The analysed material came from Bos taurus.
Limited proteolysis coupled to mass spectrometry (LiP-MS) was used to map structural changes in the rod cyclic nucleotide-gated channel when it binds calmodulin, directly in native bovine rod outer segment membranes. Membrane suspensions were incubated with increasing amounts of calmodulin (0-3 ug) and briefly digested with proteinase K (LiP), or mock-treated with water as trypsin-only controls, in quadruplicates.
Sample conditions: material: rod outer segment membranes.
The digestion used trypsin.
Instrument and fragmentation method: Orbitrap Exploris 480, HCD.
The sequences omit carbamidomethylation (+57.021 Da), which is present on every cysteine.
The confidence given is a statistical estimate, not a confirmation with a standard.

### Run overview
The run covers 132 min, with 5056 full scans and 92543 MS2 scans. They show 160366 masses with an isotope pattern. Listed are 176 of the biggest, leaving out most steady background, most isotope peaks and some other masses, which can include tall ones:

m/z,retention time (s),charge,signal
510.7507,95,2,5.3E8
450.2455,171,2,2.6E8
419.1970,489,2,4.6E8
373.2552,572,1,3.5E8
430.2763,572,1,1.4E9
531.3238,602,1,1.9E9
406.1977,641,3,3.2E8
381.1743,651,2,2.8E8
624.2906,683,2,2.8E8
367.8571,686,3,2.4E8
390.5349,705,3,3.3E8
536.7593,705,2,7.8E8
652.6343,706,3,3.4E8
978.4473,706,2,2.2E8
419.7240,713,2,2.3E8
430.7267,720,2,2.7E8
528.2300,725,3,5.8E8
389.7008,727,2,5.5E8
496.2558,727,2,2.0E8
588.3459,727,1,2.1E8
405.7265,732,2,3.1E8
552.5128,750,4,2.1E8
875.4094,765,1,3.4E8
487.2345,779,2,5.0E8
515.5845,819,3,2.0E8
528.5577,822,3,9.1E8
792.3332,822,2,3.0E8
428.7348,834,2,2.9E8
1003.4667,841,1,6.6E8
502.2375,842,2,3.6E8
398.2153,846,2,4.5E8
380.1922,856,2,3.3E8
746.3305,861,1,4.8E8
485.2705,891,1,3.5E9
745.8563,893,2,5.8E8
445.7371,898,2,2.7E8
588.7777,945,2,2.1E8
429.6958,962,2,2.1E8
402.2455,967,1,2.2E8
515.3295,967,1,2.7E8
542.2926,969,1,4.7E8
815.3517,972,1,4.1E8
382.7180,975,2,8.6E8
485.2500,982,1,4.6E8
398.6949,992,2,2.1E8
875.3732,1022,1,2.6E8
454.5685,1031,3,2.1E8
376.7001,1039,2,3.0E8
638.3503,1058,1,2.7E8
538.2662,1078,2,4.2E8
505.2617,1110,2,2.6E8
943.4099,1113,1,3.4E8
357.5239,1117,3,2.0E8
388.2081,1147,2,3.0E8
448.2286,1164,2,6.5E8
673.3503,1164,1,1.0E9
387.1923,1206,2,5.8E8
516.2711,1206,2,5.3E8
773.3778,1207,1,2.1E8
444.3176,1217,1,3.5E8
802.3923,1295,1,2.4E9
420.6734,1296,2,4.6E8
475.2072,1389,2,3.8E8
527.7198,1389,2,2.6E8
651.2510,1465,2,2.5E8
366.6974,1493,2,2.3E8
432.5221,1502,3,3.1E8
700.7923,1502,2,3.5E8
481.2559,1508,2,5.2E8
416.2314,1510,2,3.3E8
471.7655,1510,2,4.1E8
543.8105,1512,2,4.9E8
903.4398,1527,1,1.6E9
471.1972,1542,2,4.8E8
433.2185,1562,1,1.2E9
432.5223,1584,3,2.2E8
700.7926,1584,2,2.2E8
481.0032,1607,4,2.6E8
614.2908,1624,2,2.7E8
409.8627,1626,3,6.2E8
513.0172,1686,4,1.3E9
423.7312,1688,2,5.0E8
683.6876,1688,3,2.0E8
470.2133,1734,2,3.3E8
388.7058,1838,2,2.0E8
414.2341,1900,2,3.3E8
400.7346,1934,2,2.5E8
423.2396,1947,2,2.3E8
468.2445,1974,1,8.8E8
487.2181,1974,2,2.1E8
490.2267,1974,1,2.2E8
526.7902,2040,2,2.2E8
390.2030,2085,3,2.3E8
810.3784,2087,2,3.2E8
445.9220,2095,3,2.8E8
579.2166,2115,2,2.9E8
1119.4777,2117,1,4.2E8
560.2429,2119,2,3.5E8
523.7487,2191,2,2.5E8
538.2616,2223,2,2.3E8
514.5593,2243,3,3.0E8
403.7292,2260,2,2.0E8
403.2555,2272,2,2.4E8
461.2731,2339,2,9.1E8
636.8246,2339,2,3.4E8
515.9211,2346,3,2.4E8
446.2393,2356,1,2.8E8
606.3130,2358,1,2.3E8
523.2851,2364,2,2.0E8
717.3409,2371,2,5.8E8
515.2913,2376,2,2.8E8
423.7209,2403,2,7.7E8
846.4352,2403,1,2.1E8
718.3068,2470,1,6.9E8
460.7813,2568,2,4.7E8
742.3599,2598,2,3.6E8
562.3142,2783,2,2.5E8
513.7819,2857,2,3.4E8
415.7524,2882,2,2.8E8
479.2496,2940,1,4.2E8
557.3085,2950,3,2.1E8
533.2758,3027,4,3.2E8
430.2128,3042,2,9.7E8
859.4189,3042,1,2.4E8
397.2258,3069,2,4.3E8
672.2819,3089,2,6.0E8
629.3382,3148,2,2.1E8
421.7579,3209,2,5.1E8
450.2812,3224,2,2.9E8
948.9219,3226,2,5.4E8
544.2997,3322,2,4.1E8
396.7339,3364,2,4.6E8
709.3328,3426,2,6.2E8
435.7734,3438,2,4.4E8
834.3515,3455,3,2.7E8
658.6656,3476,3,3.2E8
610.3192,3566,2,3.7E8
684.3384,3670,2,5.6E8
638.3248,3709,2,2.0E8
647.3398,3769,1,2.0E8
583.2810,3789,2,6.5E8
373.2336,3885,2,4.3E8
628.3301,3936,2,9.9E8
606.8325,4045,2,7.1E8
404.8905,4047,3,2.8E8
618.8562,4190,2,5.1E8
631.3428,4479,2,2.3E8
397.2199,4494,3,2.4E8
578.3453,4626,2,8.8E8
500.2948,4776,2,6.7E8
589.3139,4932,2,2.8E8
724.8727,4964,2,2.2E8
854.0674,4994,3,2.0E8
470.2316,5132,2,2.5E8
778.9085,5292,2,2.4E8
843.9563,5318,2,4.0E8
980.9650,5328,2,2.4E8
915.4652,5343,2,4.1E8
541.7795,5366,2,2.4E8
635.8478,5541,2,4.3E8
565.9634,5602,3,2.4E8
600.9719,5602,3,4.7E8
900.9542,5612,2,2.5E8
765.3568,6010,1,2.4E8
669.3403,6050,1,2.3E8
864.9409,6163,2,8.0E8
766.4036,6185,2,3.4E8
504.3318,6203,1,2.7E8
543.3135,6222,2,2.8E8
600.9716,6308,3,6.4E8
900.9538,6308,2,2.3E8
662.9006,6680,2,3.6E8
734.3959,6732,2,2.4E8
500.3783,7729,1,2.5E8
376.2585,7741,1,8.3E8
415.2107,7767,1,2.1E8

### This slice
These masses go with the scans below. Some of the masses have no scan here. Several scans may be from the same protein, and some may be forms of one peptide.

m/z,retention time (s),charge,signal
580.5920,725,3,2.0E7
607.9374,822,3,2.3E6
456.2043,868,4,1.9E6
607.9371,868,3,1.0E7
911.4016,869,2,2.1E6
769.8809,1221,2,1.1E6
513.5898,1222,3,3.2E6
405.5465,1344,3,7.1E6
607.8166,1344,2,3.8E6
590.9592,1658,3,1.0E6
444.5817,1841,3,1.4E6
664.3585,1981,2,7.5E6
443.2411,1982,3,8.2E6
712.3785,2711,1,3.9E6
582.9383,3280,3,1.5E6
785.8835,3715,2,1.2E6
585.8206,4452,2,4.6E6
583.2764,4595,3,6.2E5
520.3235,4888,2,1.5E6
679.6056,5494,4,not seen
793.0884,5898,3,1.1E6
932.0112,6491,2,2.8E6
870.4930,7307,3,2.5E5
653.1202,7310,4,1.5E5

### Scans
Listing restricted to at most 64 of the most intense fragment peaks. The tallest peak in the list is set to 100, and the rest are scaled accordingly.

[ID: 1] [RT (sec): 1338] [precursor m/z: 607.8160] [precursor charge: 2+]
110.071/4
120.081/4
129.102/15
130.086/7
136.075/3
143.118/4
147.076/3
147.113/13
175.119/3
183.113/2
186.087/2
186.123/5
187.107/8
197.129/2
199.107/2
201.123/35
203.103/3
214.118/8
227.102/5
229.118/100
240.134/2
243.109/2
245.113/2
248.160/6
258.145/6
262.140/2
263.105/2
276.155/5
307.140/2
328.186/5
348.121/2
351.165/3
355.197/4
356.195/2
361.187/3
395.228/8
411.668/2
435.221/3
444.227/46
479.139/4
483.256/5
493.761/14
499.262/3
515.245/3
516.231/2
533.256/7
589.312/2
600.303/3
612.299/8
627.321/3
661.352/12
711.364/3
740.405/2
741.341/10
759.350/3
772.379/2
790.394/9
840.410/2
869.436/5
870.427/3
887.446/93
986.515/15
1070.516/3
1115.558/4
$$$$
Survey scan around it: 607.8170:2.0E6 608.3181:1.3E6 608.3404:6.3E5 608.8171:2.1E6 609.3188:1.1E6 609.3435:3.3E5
Peak labels:
  229.118 b2
  887.446 y7
  444.227 y7++
  201.123 a2
  986.515 y8
  129.102 y1-H2O
  493.761 y8++
  147.113 y1
  661.352 y5
  741.341 int PEKQEE
  790.394 y6
  612.299 int PEKQE
  533.256 y4
  130.086 y1-NH3
  258.145 y2-H2O
  483.256 int PEKQ
  869.436 y7-H2O
  328.186 b3
  276.155 y2
  227.102 int PE
  355.197 int PEK
  1115.558 y9
  515.245 y4-H2O
  870.427 y7-NH3
  435.221 y7-H2O++
  516.231 y4-NH3
  199.107 int PE-CO
  772.379 y6-H2O
  197.129 int VP
Candidate: VEVPEKQEEK
Confidence: 99%
From: Cyclic nucleotide-gated channel beta-1 (CNGB1, Q28181)

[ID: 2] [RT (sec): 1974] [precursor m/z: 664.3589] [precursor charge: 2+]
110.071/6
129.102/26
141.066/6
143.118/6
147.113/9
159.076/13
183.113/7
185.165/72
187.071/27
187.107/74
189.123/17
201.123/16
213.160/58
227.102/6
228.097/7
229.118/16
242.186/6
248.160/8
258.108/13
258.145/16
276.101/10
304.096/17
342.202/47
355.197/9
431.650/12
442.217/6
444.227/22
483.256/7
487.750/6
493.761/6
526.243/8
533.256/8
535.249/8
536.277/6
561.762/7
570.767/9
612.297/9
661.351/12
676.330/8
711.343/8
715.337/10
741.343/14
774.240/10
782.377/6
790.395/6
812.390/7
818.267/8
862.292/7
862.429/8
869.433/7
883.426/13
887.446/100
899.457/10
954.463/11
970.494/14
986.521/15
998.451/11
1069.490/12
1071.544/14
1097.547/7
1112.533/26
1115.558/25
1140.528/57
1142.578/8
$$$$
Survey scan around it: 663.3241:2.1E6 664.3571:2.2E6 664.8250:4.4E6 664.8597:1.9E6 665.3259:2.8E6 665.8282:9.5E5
Compared with scan 1, the neutral mass is about 113.09 Da heavier. Shared peaks include that scan's y4, y5, y6, y7, y7++, y8, y8++ and y9. Moved by the same mass: scan 1's b2 to 342.202 (b3 here).
Peak labels:
  887.446 y7
  185.165 a2
  213.160 b2
  342.202 b3
  129.102 y1-H2O
  1115.558 y9
  444.227 y7++
  258.145 y2-H2O
  986.521 y8
  741.343 int PEKQEE
  661.351 y5
  612.297 int PEKQE
  355.197 int PEK
  147.113 y1
  533.256 y4
  869.433 y7-H2O
  483.256 int PEKQ
  1097.547 y9-H2O
  493.761 y8++
  790.395 y6
Candidate: LVEVPEKQEEK
Confidence: 99%
From: Cyclic nucleotide-gated channel beta-1 (CNGB1, Q28181)

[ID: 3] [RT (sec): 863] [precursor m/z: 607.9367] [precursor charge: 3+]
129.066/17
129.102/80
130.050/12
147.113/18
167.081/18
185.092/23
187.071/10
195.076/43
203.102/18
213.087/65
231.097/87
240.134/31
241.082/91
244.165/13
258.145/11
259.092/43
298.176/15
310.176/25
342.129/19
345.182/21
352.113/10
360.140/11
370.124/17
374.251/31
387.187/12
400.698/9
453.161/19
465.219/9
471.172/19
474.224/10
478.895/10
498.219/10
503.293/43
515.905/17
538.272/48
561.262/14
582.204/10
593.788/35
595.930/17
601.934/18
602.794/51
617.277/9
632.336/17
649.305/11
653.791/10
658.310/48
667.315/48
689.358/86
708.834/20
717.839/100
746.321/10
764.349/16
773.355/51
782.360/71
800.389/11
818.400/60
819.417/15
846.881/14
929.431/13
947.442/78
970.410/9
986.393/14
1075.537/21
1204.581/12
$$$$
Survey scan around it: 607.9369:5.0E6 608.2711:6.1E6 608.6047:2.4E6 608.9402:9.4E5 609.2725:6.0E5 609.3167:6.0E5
Peak labels:
  717.839 y12++
  241.082 b2-H2O
  231.097 a2
  689.358 y6
  129.102 y1-H2O
  947.442 y8
  782.360 y13++
  818.400 y7
  773.355 y13-H2O++
  602.794 y10++
  658.310 y11-H2O++
  667.315 y11++
  538.272 y9++
  503.293 y4
  259.092 b2
  593.788 y10-H2O++
  374.251 y3
  240.134 int EK-H2O
  1075.537 y9
  345.182 y6++
  708.834 y12-H2O++
  471.172 b4-H2O
  601.934 prec-H2O+++
  147.113 y1
  370.124 b3-H2O
  632.336 y5
  986.393 b8-H2O
  846.881 y14++
  929.431 y8-H2O
  1204.581 y10
  387.187 int EEK
  360.140 a3
  800.389 y7-H2O
  258.145 int EK
  187.071 int EG
  478.895 y12+++
  474.224 y8++
  400.698 y7-H2O++
  465.219 y8-H2O++
Candidate: EEETEEKEEGEEARK
Confidence: 99%
From: Cyclic nucleotide-gated channel beta-1 (CNGB1, Q28181)

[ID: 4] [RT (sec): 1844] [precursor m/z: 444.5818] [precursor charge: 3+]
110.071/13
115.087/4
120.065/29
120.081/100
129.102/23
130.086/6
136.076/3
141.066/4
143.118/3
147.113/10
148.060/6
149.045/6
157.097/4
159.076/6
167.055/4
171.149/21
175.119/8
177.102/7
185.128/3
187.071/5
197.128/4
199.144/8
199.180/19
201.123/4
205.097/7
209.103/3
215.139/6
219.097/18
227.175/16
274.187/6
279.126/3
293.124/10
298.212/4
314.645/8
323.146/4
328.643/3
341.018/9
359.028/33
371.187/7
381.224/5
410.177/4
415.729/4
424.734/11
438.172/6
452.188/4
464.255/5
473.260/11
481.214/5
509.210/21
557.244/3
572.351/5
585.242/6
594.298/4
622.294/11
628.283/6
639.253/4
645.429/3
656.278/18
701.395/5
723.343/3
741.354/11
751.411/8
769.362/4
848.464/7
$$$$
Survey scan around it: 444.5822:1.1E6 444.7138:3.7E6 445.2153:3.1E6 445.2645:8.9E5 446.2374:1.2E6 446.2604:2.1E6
Peak labels:
  129.102 y1-H2O
  171.149 a2
  110.071 imm H
  424.734 y8++
  473.260 y9++
  147.113 y1
  199.144 b2
  751.411 y7
  848.464 y8
  130.086 y1-NH3
  381.224 y3
  464.255 y9-H2O++
  415.729 y8-H2O++
Candidate: VVTSPPPTTAPHK
Confidence: 99%
From: Alpha-adducin (ADD1, A0A3Q1MTX3)

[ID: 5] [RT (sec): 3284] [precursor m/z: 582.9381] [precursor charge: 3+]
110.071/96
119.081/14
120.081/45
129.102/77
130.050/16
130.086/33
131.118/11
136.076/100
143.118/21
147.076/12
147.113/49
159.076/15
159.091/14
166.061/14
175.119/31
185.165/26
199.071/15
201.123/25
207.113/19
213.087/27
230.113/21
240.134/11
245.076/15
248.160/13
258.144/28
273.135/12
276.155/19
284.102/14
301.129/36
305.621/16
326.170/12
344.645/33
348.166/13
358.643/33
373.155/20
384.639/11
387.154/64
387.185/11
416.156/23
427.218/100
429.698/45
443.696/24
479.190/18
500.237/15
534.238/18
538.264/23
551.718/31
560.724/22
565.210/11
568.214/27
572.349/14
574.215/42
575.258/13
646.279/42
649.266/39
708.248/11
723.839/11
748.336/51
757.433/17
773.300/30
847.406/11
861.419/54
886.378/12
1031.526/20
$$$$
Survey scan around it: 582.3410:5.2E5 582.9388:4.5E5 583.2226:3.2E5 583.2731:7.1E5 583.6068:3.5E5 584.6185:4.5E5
Peak labels:
  136.076 imm Y
  110.071 imm H
  129.102 y1-H2O
  387.154 b6++
  861.419 y7
  748.336 y6
  147.113 y1
  649.266 y5
  301.129 b2
  130.086 y1-NH3
  358.643 b5++
  773.300 b6
  258.144 y2-H2O
  443.696 b7++
  416.156 b3
  1031.526 y9
  276.155 y2
  534.238 y4
  245.076 int DE
  500.237 b8++
  886.378 b7
  273.135 a2
  387.185 y3-H2O
  723.839 y12++
Candidate: YHDYHGILVDEEEK
Confidence: 99%
From: Alpha-adducin (ADD1, A0A3Q1MTX3)

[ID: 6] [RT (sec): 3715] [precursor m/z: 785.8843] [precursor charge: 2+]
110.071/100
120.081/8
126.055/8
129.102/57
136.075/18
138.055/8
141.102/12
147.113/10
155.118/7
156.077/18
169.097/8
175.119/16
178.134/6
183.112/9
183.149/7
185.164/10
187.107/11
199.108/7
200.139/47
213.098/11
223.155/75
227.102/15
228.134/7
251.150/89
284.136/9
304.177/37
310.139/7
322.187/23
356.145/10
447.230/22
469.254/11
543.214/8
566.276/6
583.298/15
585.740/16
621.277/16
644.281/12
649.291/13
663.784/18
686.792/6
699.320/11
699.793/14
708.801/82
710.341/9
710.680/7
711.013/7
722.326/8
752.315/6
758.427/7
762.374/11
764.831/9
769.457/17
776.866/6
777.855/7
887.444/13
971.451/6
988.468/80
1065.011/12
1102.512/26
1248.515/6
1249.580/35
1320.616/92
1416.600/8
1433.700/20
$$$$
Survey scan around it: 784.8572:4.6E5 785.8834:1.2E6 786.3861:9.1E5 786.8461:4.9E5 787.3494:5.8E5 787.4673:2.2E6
Peak labels:
  110.071 imm H
  1320.616 y12
  251.150 b2
  988.468 y9
  223.155 a2
  304.177 b3-H2O
  1249.580 y11
  1102.512 y10
  322.187 b3
  447.230 y4
  1433.700 y13
  175.119 y1
  583.298 b5
  227.102 int PE
  649.291 y6
  762.374 y7
  469.254 b4
  120.081 imm F
  199.108 int PE-CO
  971.451 y9-NH3
  566.276 b5-NH3
Candidate: HLAFNPELSDQSGR
Confidence: 99%
From: Zinc transporter ZIP12 (SLC39A12, A0AAA9TMD2)

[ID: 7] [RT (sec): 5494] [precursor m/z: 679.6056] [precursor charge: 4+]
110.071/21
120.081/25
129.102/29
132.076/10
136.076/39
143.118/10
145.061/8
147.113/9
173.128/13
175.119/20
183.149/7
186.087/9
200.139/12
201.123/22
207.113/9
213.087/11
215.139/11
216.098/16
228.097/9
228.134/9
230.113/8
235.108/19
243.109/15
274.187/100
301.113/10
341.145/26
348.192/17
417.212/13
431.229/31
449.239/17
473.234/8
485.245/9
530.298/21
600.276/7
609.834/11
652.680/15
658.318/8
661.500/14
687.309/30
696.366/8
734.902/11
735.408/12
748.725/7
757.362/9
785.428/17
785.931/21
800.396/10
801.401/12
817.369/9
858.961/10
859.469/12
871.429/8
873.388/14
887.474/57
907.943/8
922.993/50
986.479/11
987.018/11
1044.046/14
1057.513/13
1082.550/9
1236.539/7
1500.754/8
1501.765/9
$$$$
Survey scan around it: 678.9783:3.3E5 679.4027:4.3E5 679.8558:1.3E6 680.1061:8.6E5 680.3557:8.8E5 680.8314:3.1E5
Peak labels:
  274.187 y2
  887.474 y16++
  922.993 y17++
  136.076 imm Y
  120.081 imm F
  785.931 y14++ M+1
  110.071 imm H
  175.119 y1
  235.108 int YA
  785.428 y14++
  348.192 int AIY
  216.098 int TN
  243.109 int NQ
  1044.046 y19++
  735.408 y13++ M+1
  200.139 int NL-CO
  859.469 y15++ M+1
  987.018 y18++
  215.139 int TL
  213.087 int PD
  734.902 y13++
  609.834 y11++
  858.961 y15++
  207.113 int YA-CO
  228.134 int NL
  228.097 b3-H2O
  871.429 b9
  145.061 b2
  696.366 y19+++
  473.234 b5
Candidate: GSTNLGVNQAGFTLHSAIYAARPDVR
Confidence: 90%
From: Alpha-adducin (ADD1, A0A3Q1MTX3)

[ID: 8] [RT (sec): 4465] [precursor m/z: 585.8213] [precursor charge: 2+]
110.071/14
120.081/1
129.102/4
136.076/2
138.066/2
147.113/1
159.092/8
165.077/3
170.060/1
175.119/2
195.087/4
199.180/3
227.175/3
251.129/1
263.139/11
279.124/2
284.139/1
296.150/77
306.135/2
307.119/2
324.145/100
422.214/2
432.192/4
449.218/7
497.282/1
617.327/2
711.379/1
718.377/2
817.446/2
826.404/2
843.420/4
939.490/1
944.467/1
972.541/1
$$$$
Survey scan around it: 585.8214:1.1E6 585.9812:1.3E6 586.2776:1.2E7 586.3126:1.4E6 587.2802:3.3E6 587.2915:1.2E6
Peak labels:
  843.420 y7
  227.175 b2
  199.180 a2
  175.119 y1
  422.214 y7++
  617.327 y5
  944.467 y8
Candidate: LLTPEEVVDR
Confidence: 90%
From: Guanylyl cyclase-activating protein 2 (GUCA1B, P51177)

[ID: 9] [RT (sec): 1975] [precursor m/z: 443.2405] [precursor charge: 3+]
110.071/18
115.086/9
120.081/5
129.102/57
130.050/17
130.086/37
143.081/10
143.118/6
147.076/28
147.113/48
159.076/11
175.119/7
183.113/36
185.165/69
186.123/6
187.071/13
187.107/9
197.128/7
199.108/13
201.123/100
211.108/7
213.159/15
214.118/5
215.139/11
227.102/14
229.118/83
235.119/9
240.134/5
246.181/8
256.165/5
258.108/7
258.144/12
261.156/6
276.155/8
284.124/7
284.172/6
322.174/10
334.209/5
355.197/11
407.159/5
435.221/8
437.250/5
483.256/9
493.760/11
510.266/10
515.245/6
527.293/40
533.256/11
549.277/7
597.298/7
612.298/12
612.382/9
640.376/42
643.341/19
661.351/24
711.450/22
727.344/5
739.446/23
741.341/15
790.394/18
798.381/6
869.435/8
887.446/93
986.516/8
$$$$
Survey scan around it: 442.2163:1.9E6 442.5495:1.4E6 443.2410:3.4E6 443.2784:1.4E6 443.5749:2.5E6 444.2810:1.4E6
The same neutral mass as scan 2, in a different charge state and at about the same time. Recurring here: that scan's b2, y1, y4, y5, y6, y7, y8 and y8++.
Peak labels:
  887.446 y7
  185.165 a2
  129.102 y1-H2O
  147.113 y1
  130.086 y1-NH3
  661.351 y5
  643.341 y5-H2O
  790.394 y6
  213.159 b2
  741.341 int PEKQEE
  612.298 int PEKQE
  258.144 y2-H2O
  355.197 int PEK
  493.760 y8++
  533.256 y4
  322.174 y5-H2O++
  483.256 int PEKQ
  869.435 y7-H2O
  276.155 y2
  986.516 y8
  435.221 y7-H2O++
  549.277 y9-H2O++
  515.245 y4-H2O
Candidate: LVEVPEKQEEK
Confidence: 99%
From: Cyclic nucleotide-gated channel beta-1 (CNGB1, Q28181)

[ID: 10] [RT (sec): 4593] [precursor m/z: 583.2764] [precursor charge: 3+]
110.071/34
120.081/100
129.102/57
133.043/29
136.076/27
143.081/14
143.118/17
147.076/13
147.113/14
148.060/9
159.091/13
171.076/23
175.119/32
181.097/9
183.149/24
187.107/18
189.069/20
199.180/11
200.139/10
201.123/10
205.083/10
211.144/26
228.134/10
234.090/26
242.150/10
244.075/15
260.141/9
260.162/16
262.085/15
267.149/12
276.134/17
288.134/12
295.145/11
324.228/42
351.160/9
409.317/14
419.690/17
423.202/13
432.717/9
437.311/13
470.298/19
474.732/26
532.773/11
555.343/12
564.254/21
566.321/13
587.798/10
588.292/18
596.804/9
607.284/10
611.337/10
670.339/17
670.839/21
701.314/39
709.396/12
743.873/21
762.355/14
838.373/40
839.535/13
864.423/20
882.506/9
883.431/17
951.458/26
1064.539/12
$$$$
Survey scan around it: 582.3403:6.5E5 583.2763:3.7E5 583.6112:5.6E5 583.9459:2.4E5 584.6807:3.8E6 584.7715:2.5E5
Peak labels:
  120.081 imm F
  838.373 y6
  701.314 y5
  110.071 imm H
  175.119 y1
  133.043 a1
  951.458 y7
  234.090 a2
  564.254 y4
  670.839 y10++ M+1
  743.873 y11++
  588.292 y9-NH3++
  670.339 y10++
  276.134 int FQ
  419.690 y6++
  244.075 b2-H2O
  262.085 b2
  423.202 int FFQ
  267.149 int FF-CO
  1064.539 y8
  532.773 y8++
  295.145 int FF
  587.798 y9-H2O++
  242.150 int QI
  351.160 y5++
  596.804 y9++
Candidate: CTFFQILHHTCQR
Confidence: 99%
From: Syntaxin-binding protein 6 (STXBP6, Q2YDL1)

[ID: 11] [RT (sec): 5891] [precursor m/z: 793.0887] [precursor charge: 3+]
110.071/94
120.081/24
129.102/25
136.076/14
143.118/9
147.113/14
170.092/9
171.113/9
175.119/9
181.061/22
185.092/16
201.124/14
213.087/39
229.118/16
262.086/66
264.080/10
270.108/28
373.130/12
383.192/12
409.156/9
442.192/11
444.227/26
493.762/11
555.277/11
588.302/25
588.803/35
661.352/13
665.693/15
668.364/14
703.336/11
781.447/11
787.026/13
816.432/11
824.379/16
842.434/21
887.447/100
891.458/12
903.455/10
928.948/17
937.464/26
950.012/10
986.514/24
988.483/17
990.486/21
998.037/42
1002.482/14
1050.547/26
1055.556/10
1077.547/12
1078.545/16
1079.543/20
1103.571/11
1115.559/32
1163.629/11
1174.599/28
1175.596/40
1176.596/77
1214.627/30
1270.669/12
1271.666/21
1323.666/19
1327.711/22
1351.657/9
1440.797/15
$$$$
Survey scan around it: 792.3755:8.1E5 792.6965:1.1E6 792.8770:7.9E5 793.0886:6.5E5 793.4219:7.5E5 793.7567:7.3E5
Relative to scan 2, the neutral mass is about 1049.54 Da heavier. Shared peaks include that scan's y1, y5, y7, y7++, y8, y8++ and y9.
Peak labels:
  887.447 y7
  998.037 y17++
  1115.559 y9
  1214.627 y10
  270.108 int GPD
  937.464 b9
  444.227 y7++
  1050.547 b10
  129.102 y1-H2O
  986.514 y8
  1327.711 y11
  824.379 b8
  1440.797 y12
  147.113 y1
  668.364 int PSEQIL
  661.352 y5
  383.192 b4
  1163.629 b11
  555.277 int PSEQI
  493.762 y8++
  442.192 int PSEQ
  1055.556 y18++
  171.113 b2
  143.118 a2
Candidate: LGPDPSEQILLVEVPEKQEEK
Confidence: 99%
From: Cyclic nucleotide-gated channel beta-1 (CNGB1, Q28181)

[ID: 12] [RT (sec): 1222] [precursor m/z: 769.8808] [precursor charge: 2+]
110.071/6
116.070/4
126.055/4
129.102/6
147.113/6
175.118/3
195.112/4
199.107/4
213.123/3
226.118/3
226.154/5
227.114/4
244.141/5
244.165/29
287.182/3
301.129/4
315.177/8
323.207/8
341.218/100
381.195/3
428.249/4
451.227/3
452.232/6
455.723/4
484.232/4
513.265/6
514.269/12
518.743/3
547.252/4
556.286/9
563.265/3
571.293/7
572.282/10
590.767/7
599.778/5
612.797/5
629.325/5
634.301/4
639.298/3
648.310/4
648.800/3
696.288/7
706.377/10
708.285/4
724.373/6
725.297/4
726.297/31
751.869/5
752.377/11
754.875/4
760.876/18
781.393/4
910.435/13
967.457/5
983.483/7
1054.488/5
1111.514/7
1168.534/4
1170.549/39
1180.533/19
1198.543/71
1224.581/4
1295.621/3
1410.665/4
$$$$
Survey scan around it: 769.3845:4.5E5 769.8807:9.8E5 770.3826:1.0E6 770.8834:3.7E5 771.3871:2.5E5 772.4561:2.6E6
Peak labels:
  341.218 y3
  1198.543 b14
  1170.549 a14
  244.165 y2
  1180.533 b14-H2O
  760.876 prec-H2O++
  910.435 b10
  556.286 b6
  323.207 y3-H2O
  315.177 b3
  590.767 b14-H2O++
  983.483 y11
  1111.514 b13
  724.373 b8
  147.113 y1
  129.102 y1-H2O
  226.154 y2-H2O
  1054.488 b12
  629.325 y7
  599.778 b14++
  967.457 b11
  244.141 b2
  612.797 y14++
  227.114 b2-NH3
  428.249 y4
  648.310 b15++
  547.252 b13-H2O++
  484.232 b11++
  781.393 b9
  195.112 int PP
  455.723 b10++
  1224.581 y14
  287.182 a3
  226.118 int APG
  639.298 b15-H2O++
  518.743 b12-H2O++
Candidate: SRAPGSPAGEGSGSPPK
Confidence: 99%
From: Alpha-adducin (ADD1, A0A3Q1MTX3)

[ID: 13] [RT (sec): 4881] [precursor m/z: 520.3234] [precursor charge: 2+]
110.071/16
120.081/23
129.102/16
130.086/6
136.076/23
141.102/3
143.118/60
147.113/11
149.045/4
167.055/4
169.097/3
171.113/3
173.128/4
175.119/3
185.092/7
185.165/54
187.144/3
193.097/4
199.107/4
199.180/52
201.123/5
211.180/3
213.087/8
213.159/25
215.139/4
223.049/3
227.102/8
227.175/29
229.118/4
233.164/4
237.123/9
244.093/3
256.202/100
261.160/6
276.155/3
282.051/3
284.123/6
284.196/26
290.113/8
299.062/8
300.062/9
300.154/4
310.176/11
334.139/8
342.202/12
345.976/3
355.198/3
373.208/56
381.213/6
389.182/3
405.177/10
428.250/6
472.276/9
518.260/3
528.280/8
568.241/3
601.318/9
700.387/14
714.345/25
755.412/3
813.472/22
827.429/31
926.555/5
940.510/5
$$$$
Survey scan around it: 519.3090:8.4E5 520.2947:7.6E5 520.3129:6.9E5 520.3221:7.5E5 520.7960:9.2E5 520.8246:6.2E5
Peak labels:
  373.208 y3
  199.180 a2
  227.175 b2
  813.472 y7
  129.102 y1-H2O
  700.387 y6
  342.202 int LVE
  147.113 y1
  601.318 y5
  472.276 y4
  130.086 y1-NH3
  926.555 y8
  276.155 y2
  355.198 y3-H2O
Candidate: ILLVEVPEK
Confidence: 99%
From: Cyclic nucleotide-gated channel beta-1 (CNGB1, Q28181)

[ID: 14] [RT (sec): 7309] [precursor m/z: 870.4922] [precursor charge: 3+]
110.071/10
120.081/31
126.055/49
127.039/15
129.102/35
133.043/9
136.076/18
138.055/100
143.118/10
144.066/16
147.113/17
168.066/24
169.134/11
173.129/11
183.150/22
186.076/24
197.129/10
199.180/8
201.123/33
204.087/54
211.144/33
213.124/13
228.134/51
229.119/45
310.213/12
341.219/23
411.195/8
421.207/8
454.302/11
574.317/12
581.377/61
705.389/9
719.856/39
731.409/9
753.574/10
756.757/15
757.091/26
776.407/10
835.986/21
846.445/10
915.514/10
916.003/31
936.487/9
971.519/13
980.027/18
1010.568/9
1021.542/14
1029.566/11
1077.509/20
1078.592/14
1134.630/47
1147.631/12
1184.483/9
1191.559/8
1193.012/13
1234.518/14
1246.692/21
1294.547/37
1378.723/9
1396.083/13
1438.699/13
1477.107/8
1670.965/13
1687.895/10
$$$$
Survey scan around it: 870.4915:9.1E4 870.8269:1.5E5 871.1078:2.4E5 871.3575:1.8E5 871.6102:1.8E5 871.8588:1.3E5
Peak labels:
  581.377 y5
  1134.630 y20++
  229.119 b2
  201.123 a2
  916.003 y16++
  757.091 y20+++ M+1
  341.219 int LVQ
  835.986 y15++
  1246.692 y11
  980.027 y17++
  756.757 y20+++
  1670.965 y15
  971.519 y17-NH3++
  1147.631 y10
  574.317 y10++
  310.213 int PLV
  1029.566 y18++
  110.071 imm H
  1010.568 y9
  133.043 imm C(cam)
Candidate: DLLPLVQCPTLIVHGEKDPLVPR
Confidence: 90%
From: Biphenyl hydrolase like (BPHL, F1MFG7)

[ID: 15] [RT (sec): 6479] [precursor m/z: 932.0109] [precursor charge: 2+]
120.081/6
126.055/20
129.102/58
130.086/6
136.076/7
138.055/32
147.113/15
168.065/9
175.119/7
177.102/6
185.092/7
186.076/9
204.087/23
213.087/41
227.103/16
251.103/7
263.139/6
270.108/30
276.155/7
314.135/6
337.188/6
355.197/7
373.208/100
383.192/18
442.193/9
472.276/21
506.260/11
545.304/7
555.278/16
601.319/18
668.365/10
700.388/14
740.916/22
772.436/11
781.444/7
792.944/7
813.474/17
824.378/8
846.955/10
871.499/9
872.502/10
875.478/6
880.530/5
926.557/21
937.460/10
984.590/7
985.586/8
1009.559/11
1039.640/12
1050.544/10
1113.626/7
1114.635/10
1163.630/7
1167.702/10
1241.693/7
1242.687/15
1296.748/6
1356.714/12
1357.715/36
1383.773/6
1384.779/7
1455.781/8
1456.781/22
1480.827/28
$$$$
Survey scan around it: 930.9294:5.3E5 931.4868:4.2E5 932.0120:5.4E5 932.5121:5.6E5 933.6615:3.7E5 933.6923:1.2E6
Compared with scan 11, the neutral mass is about 514.24 Da lighter. The peaks in common include scan 11's b4, b8, b9, b10, b11 and y1. Shifted by that mass: scan 11's y7 to 373.208 (y3 here), y8 to 472.276 (y4 here), y9 to 601.319 (y5 here), y10 to 700.388 (y6 here), y11 to 813.474 (y7 here).
Peak labels:
  373.208 y3
  129.102 y1-H2O
  213.087 int PD
  270.108 int GPD
  1480.827 y13
  740.916 y13++
  472.276 y4
  926.557 y8
  601.319 y5
  383.192 b4
  813.474 y7
  555.278 int PSEQI
  227.103 int PE
  147.113 y1
  700.388 y6
  1039.640 y9
  1167.702 y10
  846.955 y15++
  937.460 b9
  1050.544 b10
  668.365 int PSEQIL
  442.193 int PSEQ
  824.378 b8
  355.197 y3-H2O
  185.092 int PS
  1163.630 b11
  1384.779 y12 M+1
  276.155 y2
  130.086 y1-NH3
  1296.748 y11
  314.135 int PSE
  1383.773 y12
Candidate: LGPDPSEQILLVEVPEK
Confidence: 99%
From: Cyclic nucleotide-gated channel beta-1 (CNGB1, Q28181)

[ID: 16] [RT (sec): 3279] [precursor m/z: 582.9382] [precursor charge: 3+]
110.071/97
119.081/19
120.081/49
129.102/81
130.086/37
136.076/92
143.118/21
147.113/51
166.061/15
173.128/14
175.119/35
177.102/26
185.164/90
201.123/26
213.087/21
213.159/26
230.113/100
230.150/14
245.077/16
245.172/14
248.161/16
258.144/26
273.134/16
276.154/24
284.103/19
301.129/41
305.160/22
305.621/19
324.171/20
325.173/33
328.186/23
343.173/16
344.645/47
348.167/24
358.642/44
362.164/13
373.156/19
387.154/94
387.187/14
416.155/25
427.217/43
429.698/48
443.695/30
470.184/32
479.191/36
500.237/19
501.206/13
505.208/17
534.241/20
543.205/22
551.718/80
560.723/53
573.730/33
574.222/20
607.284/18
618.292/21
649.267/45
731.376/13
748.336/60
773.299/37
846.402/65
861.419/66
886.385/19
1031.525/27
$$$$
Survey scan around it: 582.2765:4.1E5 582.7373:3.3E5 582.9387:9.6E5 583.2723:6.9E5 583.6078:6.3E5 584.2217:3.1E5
Same precursor as scan 5 and at about the same time. Shared peaks include that scan's b8++, y1, y2, y4, y5, y6, y7 and y9.
Peak labels:
  110.071 imm H
  387.154 b6++
  136.076 imm Y
  185.164 int LV-CO
  129.102 y1-H2O
  861.419 y7
  748.336 y6
  147.113 y1
  649.267 y5
  358.642 b5++
  301.129 b2
  773.299 b6
  130.086 y1-NH3
  443.695 b7++
  1031.525 y9
  213.159 int LV
  258.144 y2-H2O
  416.155 b3
  276.154 y2
  328.186 int LVD
  534.241 y4
  886.385 b7
  500.237 b8++
  607.284 b10++
  273.134 a2
  245.077 int DE
  387.187 y3-H2O
Candidate: YHDYHGILVDEEEK
Confidence: 99%
From: Alpha-adducin (ADD1, A0A3Q1MTX3)

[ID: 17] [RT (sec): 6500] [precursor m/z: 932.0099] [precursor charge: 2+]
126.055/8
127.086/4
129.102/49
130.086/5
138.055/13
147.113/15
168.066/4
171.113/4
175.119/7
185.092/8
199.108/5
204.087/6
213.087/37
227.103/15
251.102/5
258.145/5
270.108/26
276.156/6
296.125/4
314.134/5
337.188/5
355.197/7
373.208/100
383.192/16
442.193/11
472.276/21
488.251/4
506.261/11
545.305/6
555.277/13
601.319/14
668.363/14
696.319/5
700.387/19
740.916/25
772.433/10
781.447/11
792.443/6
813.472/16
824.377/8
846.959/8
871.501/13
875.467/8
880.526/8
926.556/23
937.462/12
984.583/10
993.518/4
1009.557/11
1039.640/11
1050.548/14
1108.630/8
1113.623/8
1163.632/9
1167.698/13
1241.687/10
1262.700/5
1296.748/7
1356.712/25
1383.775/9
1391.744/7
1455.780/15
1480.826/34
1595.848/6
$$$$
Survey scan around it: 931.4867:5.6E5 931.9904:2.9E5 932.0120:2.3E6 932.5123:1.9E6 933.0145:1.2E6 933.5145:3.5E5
The same precursor as scan 15 and at about the same time. The peaks in common include that scan's y8, y9, y10, y11, y12, y13, y13++ and y15++.
Peak labels:
  373.208 y3
  129.102 y1-H2O
  213.087 int PD
  1480.826 y13
  270.108 int GPD
  740.916 y13++
  926.556 y8
  472.276 y4
  700.387 y6
  383.192 b4
  813.472 y7
  227.103 int PE
  147.113 y1
  1050.548 b10
  668.363 int PSEQIL
  601.319 y5
  555.277 int PSEQI
  1167.698 y10
  937.462 b9
  1039.640 y9
  442.193 int PSEQ
  1383.775 y12
  1163.632 b11
  824.377 b8
  185.092 int PS
  846.959 y15++
  875.467 y16++
  1296.748 y11
  355.197 y3-H2O
  1391.744 b13
  276.156 y2
  1595.848 y14
  199.108 int PE-CO
  258.145 y2-H2O
  130.086 y1-NH3
  314.134 int PSE
  1262.700 b12
  696.319 b7
  296.125 int PSE-H2O
  171.113 b2
Candidate: LGPDPSEQILLVEVPEK
Confidence: 99%
From: Cyclic nucleotide-gated channel beta-1 (CNGB1, Q28181)

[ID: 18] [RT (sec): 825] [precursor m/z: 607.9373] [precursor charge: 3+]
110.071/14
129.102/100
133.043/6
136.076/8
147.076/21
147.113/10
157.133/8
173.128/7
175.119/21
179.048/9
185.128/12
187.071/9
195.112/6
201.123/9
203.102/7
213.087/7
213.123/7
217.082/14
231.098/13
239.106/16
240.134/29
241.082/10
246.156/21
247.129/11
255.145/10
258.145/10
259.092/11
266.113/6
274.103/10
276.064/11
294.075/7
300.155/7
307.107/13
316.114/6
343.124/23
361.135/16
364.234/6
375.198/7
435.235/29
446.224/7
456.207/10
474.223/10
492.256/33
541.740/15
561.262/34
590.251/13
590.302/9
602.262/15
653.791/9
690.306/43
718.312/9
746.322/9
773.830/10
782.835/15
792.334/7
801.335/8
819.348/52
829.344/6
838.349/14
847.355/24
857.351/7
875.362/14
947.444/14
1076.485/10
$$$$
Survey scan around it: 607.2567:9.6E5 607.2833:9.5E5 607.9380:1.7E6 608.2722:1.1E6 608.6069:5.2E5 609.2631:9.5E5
Peak labels:
  819.348 y7
  690.306 y6
  561.262 y5
  240.134 b2-H2O
  847.355 y14++
  175.119 y1
  246.156 y2
  602.262 prec-NH3+++
  782.835 y13++
  838.349 y14-H2O++
  947.444 y8
  875.362 b7
  231.098 int ET
  259.092 int EE
  1076.485 y9
  474.223 y8++
  773.830 y13-H2O++
  258.145 b2
  241.082 int EE-H2O
  187.071 int EG
  746.322 b6
  718.312 y12++
  653.791 y11++
  801.335 y7-H2O
  375.198 y3
  203.102 int ET-CO
  857.351 b7-H2O
  213.087 int ET-H2O
  316.114 int EEG
Candidate: KEEETEEKEEGEEAR
Confidence: 99%
From: Cyclic nucleotide-gated channel beta-1 (CNGB1, Q28181)

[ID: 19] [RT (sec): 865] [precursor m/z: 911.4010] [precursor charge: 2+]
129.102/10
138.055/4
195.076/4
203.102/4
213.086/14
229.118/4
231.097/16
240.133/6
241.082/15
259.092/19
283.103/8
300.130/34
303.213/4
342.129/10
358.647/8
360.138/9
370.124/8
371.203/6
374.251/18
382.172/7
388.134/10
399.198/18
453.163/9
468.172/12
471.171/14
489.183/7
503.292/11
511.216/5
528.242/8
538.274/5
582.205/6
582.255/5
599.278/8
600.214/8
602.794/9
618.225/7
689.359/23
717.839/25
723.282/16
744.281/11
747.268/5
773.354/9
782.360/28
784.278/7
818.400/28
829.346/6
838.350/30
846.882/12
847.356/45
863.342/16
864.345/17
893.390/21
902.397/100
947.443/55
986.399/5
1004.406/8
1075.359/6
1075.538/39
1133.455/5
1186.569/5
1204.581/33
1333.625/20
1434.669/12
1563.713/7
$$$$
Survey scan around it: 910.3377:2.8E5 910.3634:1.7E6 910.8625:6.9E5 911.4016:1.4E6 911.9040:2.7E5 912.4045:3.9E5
The same neutral mass as scan 3, at another charge and at about the same time. The peaks in common include that scan's y8, y9, y9++, y10, y10++, y12++, y13++ and y14++.
Peak labels:
  902.397 prec-H2O++
  947.443 y8
  1075.538 y9
  1204.581 y10
  838.350 b14++
  818.400 y7
  782.360 y13++
  717.839 y12++
  689.359 y6
  1333.625 y11
  259.092 b2
  374.251 y3
  231.097 a2
  241.082 b2-H2O
  471.171 b4-H2O
  1434.669 y12
  846.882 y14++
  503.292 y4
  388.134 b3
  129.102 y1-H2O
  602.794 y10++
  773.354 y13-H2O++
  360.138 a3
  600.214 b5-H2O
  1004.406 b8
  370.124 b3-H2O
  489.183 b4
  618.225 b5
  1563.713 y13
  829.346 b14-H2O++
  1133.455 b9
  986.399 b8-H2O
  538.274 y9++
  747.268 b6
  1186.569 y10-H2O
  303.213 y2
Candidate: EEETEEKEEGEEARK
Confidence: 99%
From: Cyclic nucleotide-gated channel beta-1 (CNGB1, Q28181)

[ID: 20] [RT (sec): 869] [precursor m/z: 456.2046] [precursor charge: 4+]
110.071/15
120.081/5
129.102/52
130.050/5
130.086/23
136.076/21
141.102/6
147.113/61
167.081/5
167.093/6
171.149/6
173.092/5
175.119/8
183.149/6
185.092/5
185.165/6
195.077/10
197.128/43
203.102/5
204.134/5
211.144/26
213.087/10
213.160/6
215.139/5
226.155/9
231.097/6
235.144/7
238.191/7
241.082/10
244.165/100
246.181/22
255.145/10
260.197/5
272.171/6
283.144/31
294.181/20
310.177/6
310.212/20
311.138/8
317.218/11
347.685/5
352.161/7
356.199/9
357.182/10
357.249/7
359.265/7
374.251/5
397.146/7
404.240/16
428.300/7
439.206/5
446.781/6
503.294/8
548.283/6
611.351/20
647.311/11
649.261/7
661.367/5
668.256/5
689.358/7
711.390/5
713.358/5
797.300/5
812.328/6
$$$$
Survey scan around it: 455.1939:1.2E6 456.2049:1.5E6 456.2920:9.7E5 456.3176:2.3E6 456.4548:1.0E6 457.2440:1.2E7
Same neutral mass as scan 3, at another charge and at about the same time. Shared peaks include that scan's y1, y3, y4 and y6.
Peak labels:
  147.113 y1
  129.102 y1-H2O
  130.086 y1-NH3
  241.082 b2-H2O
  503.294 y4
  689.358 y6
  231.097 a2
  374.251 y3
Candidate: EEETEEKEEGEEARK
Confidence: 90%
From: Cyclic nucleotide-gated channel beta-1 (CNGB1, Q28181)

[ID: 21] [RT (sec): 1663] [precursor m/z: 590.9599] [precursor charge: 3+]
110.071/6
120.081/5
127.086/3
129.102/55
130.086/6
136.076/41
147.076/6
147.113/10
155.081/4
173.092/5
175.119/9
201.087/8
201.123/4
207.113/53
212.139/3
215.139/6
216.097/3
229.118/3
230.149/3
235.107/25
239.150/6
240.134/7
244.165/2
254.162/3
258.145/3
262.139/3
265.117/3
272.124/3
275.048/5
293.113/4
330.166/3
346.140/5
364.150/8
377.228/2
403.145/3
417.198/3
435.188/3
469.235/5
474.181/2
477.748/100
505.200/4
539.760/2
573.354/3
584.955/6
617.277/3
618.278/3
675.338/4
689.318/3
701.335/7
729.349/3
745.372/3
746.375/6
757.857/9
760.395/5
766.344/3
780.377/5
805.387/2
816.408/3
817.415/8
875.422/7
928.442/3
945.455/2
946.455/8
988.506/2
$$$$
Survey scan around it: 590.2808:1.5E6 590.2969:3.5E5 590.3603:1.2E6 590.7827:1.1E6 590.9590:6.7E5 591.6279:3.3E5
Peak labels:
  129.102 y1-H2O
  147.113 y1
  757.857 y13++
  875.422 y7
  240.134 b2-NH3
  584.955 prec-H2O+++
  239.150 b2-H2O
  130.086 y1-NH3
  760.395 y6
  120.081 b2-H2O++
  729.349 y12++
  258.145 y2-H2O
  766.344 b7-NH3
  988.506 y8
Candidate: QKGPEENLDQAREEK
Confidence: 90%
From: Alpha-adducin (ADD1, A0A3Q1MTX3)

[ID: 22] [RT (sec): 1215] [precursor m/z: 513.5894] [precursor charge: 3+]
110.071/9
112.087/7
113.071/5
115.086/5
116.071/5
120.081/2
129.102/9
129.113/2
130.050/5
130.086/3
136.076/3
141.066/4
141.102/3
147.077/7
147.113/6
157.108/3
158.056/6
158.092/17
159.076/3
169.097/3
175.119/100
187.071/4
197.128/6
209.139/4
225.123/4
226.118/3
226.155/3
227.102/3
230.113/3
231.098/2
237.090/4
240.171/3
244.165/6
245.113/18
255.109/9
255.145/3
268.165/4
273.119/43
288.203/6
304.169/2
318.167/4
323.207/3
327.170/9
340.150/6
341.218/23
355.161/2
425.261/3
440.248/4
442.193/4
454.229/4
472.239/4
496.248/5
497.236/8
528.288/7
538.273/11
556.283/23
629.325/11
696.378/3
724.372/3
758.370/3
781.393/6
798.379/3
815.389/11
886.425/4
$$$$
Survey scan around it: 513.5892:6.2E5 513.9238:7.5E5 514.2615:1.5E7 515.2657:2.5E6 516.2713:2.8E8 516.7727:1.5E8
Same neutral mass as scan 12, at another charge and at about the same time. Shared peaks include scan 12's b6, b8, b9, y1, y2, y3 and y7.
Peak labels:
  341.218 y3
  556.283 b6
  158.092 b3++
  815.389 y9
  538.273 b6-H2O
  629.325 y7
  129.102 y1-H2O
  327.170 b7++
  112.087 imm R-NH3
  528.288 a6
  147.113 y1
  244.165 y2
  781.393 b9
  886.425 y10
  318.167 b7-H2O++
  696.378 a8
  724.372 b8
  130.086 y1-NH3
  226.155 y2-H2O
  758.370 y8
  226.118 int APG
  323.207 y3-H2O
  129.113 imm R
  355.161 int PAGE
Candidate: SRAPGSPAGEGSGSPPK
Confidence: 99%
From: Alpha-adducin (ADD1, A0A3Q1MTX3)

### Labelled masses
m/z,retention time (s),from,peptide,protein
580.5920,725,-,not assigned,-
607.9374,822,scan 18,KEEETEEKEEGEEAR,CNGB1
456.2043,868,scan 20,EEETEEKEEGEEARK,CNGB1
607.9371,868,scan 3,EEETEEKEEGEEARK,CNGB1
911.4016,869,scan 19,EEETEEKEEGEEARK,CNGB1
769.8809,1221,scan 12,SRAPGSPAGEGSGSPPK,ADD1
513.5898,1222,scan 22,SRAPGSPAGEGSGSPPK,ADD1
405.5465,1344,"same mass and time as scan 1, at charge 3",VEVPEKQEEK,CNGB1
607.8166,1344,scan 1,VEVPEKQEEK,CNGB1
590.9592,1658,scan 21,QKGPEENLDQAREEK,ADD1
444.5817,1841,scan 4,VVTSPPPTTAPHK,ADD1
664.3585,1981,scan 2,LVEVPEKQEEK,CNGB1
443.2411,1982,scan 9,LVEVPEKQEEK,CNGB1
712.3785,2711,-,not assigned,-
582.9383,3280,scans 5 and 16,YHDYHGILVDEEEK,ADD1
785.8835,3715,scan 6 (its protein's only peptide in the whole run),HLAFNPELSDQSGR,SLC39A12 (rests on one peptide)
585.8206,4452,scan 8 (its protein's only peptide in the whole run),LLTPEEVVDR,GUCA1B (rests on one peptide)
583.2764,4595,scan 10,CTFFQILHHTCQR,STXBP6
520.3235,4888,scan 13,ILLVEVPEK,CNGB1
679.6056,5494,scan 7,GSTNLGVNQAGFTLHSAIYAARPDVR,ADD1
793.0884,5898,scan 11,LGPDPSEQILLVEVPEKQEEK,CNGB1
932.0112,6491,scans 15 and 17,LGPDPSEQILLVEVPEK,CNGB1
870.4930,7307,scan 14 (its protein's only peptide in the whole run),DLLPLVQCPTLIVHGEKDPLVPR,BPHL (rests on one peptide)
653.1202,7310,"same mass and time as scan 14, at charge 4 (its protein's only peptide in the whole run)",DLLPLVQCPTLIVHGEKDPLVPR,BPHL (rests on one peptide)

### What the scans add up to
- Scans 1, 2, 3, 9, 11, 13, 15, 17, 18, 19 and 20: 7 peptides of Cyclic nucleotide-gated channel beta-1 (CNGB1, Q28181). These scans cover residues 1351-1371 and 1374-1389 of its 1394 residues.
- Scans 4, 5, 7, 12, 16, 21 and 22: 5 peptides of Alpha-adducin (ADD1, A0A3Q1MTX3). These scans cover residues 9-21, 210-235, 270-283, 353-369 and 614-628 of its 769 residues.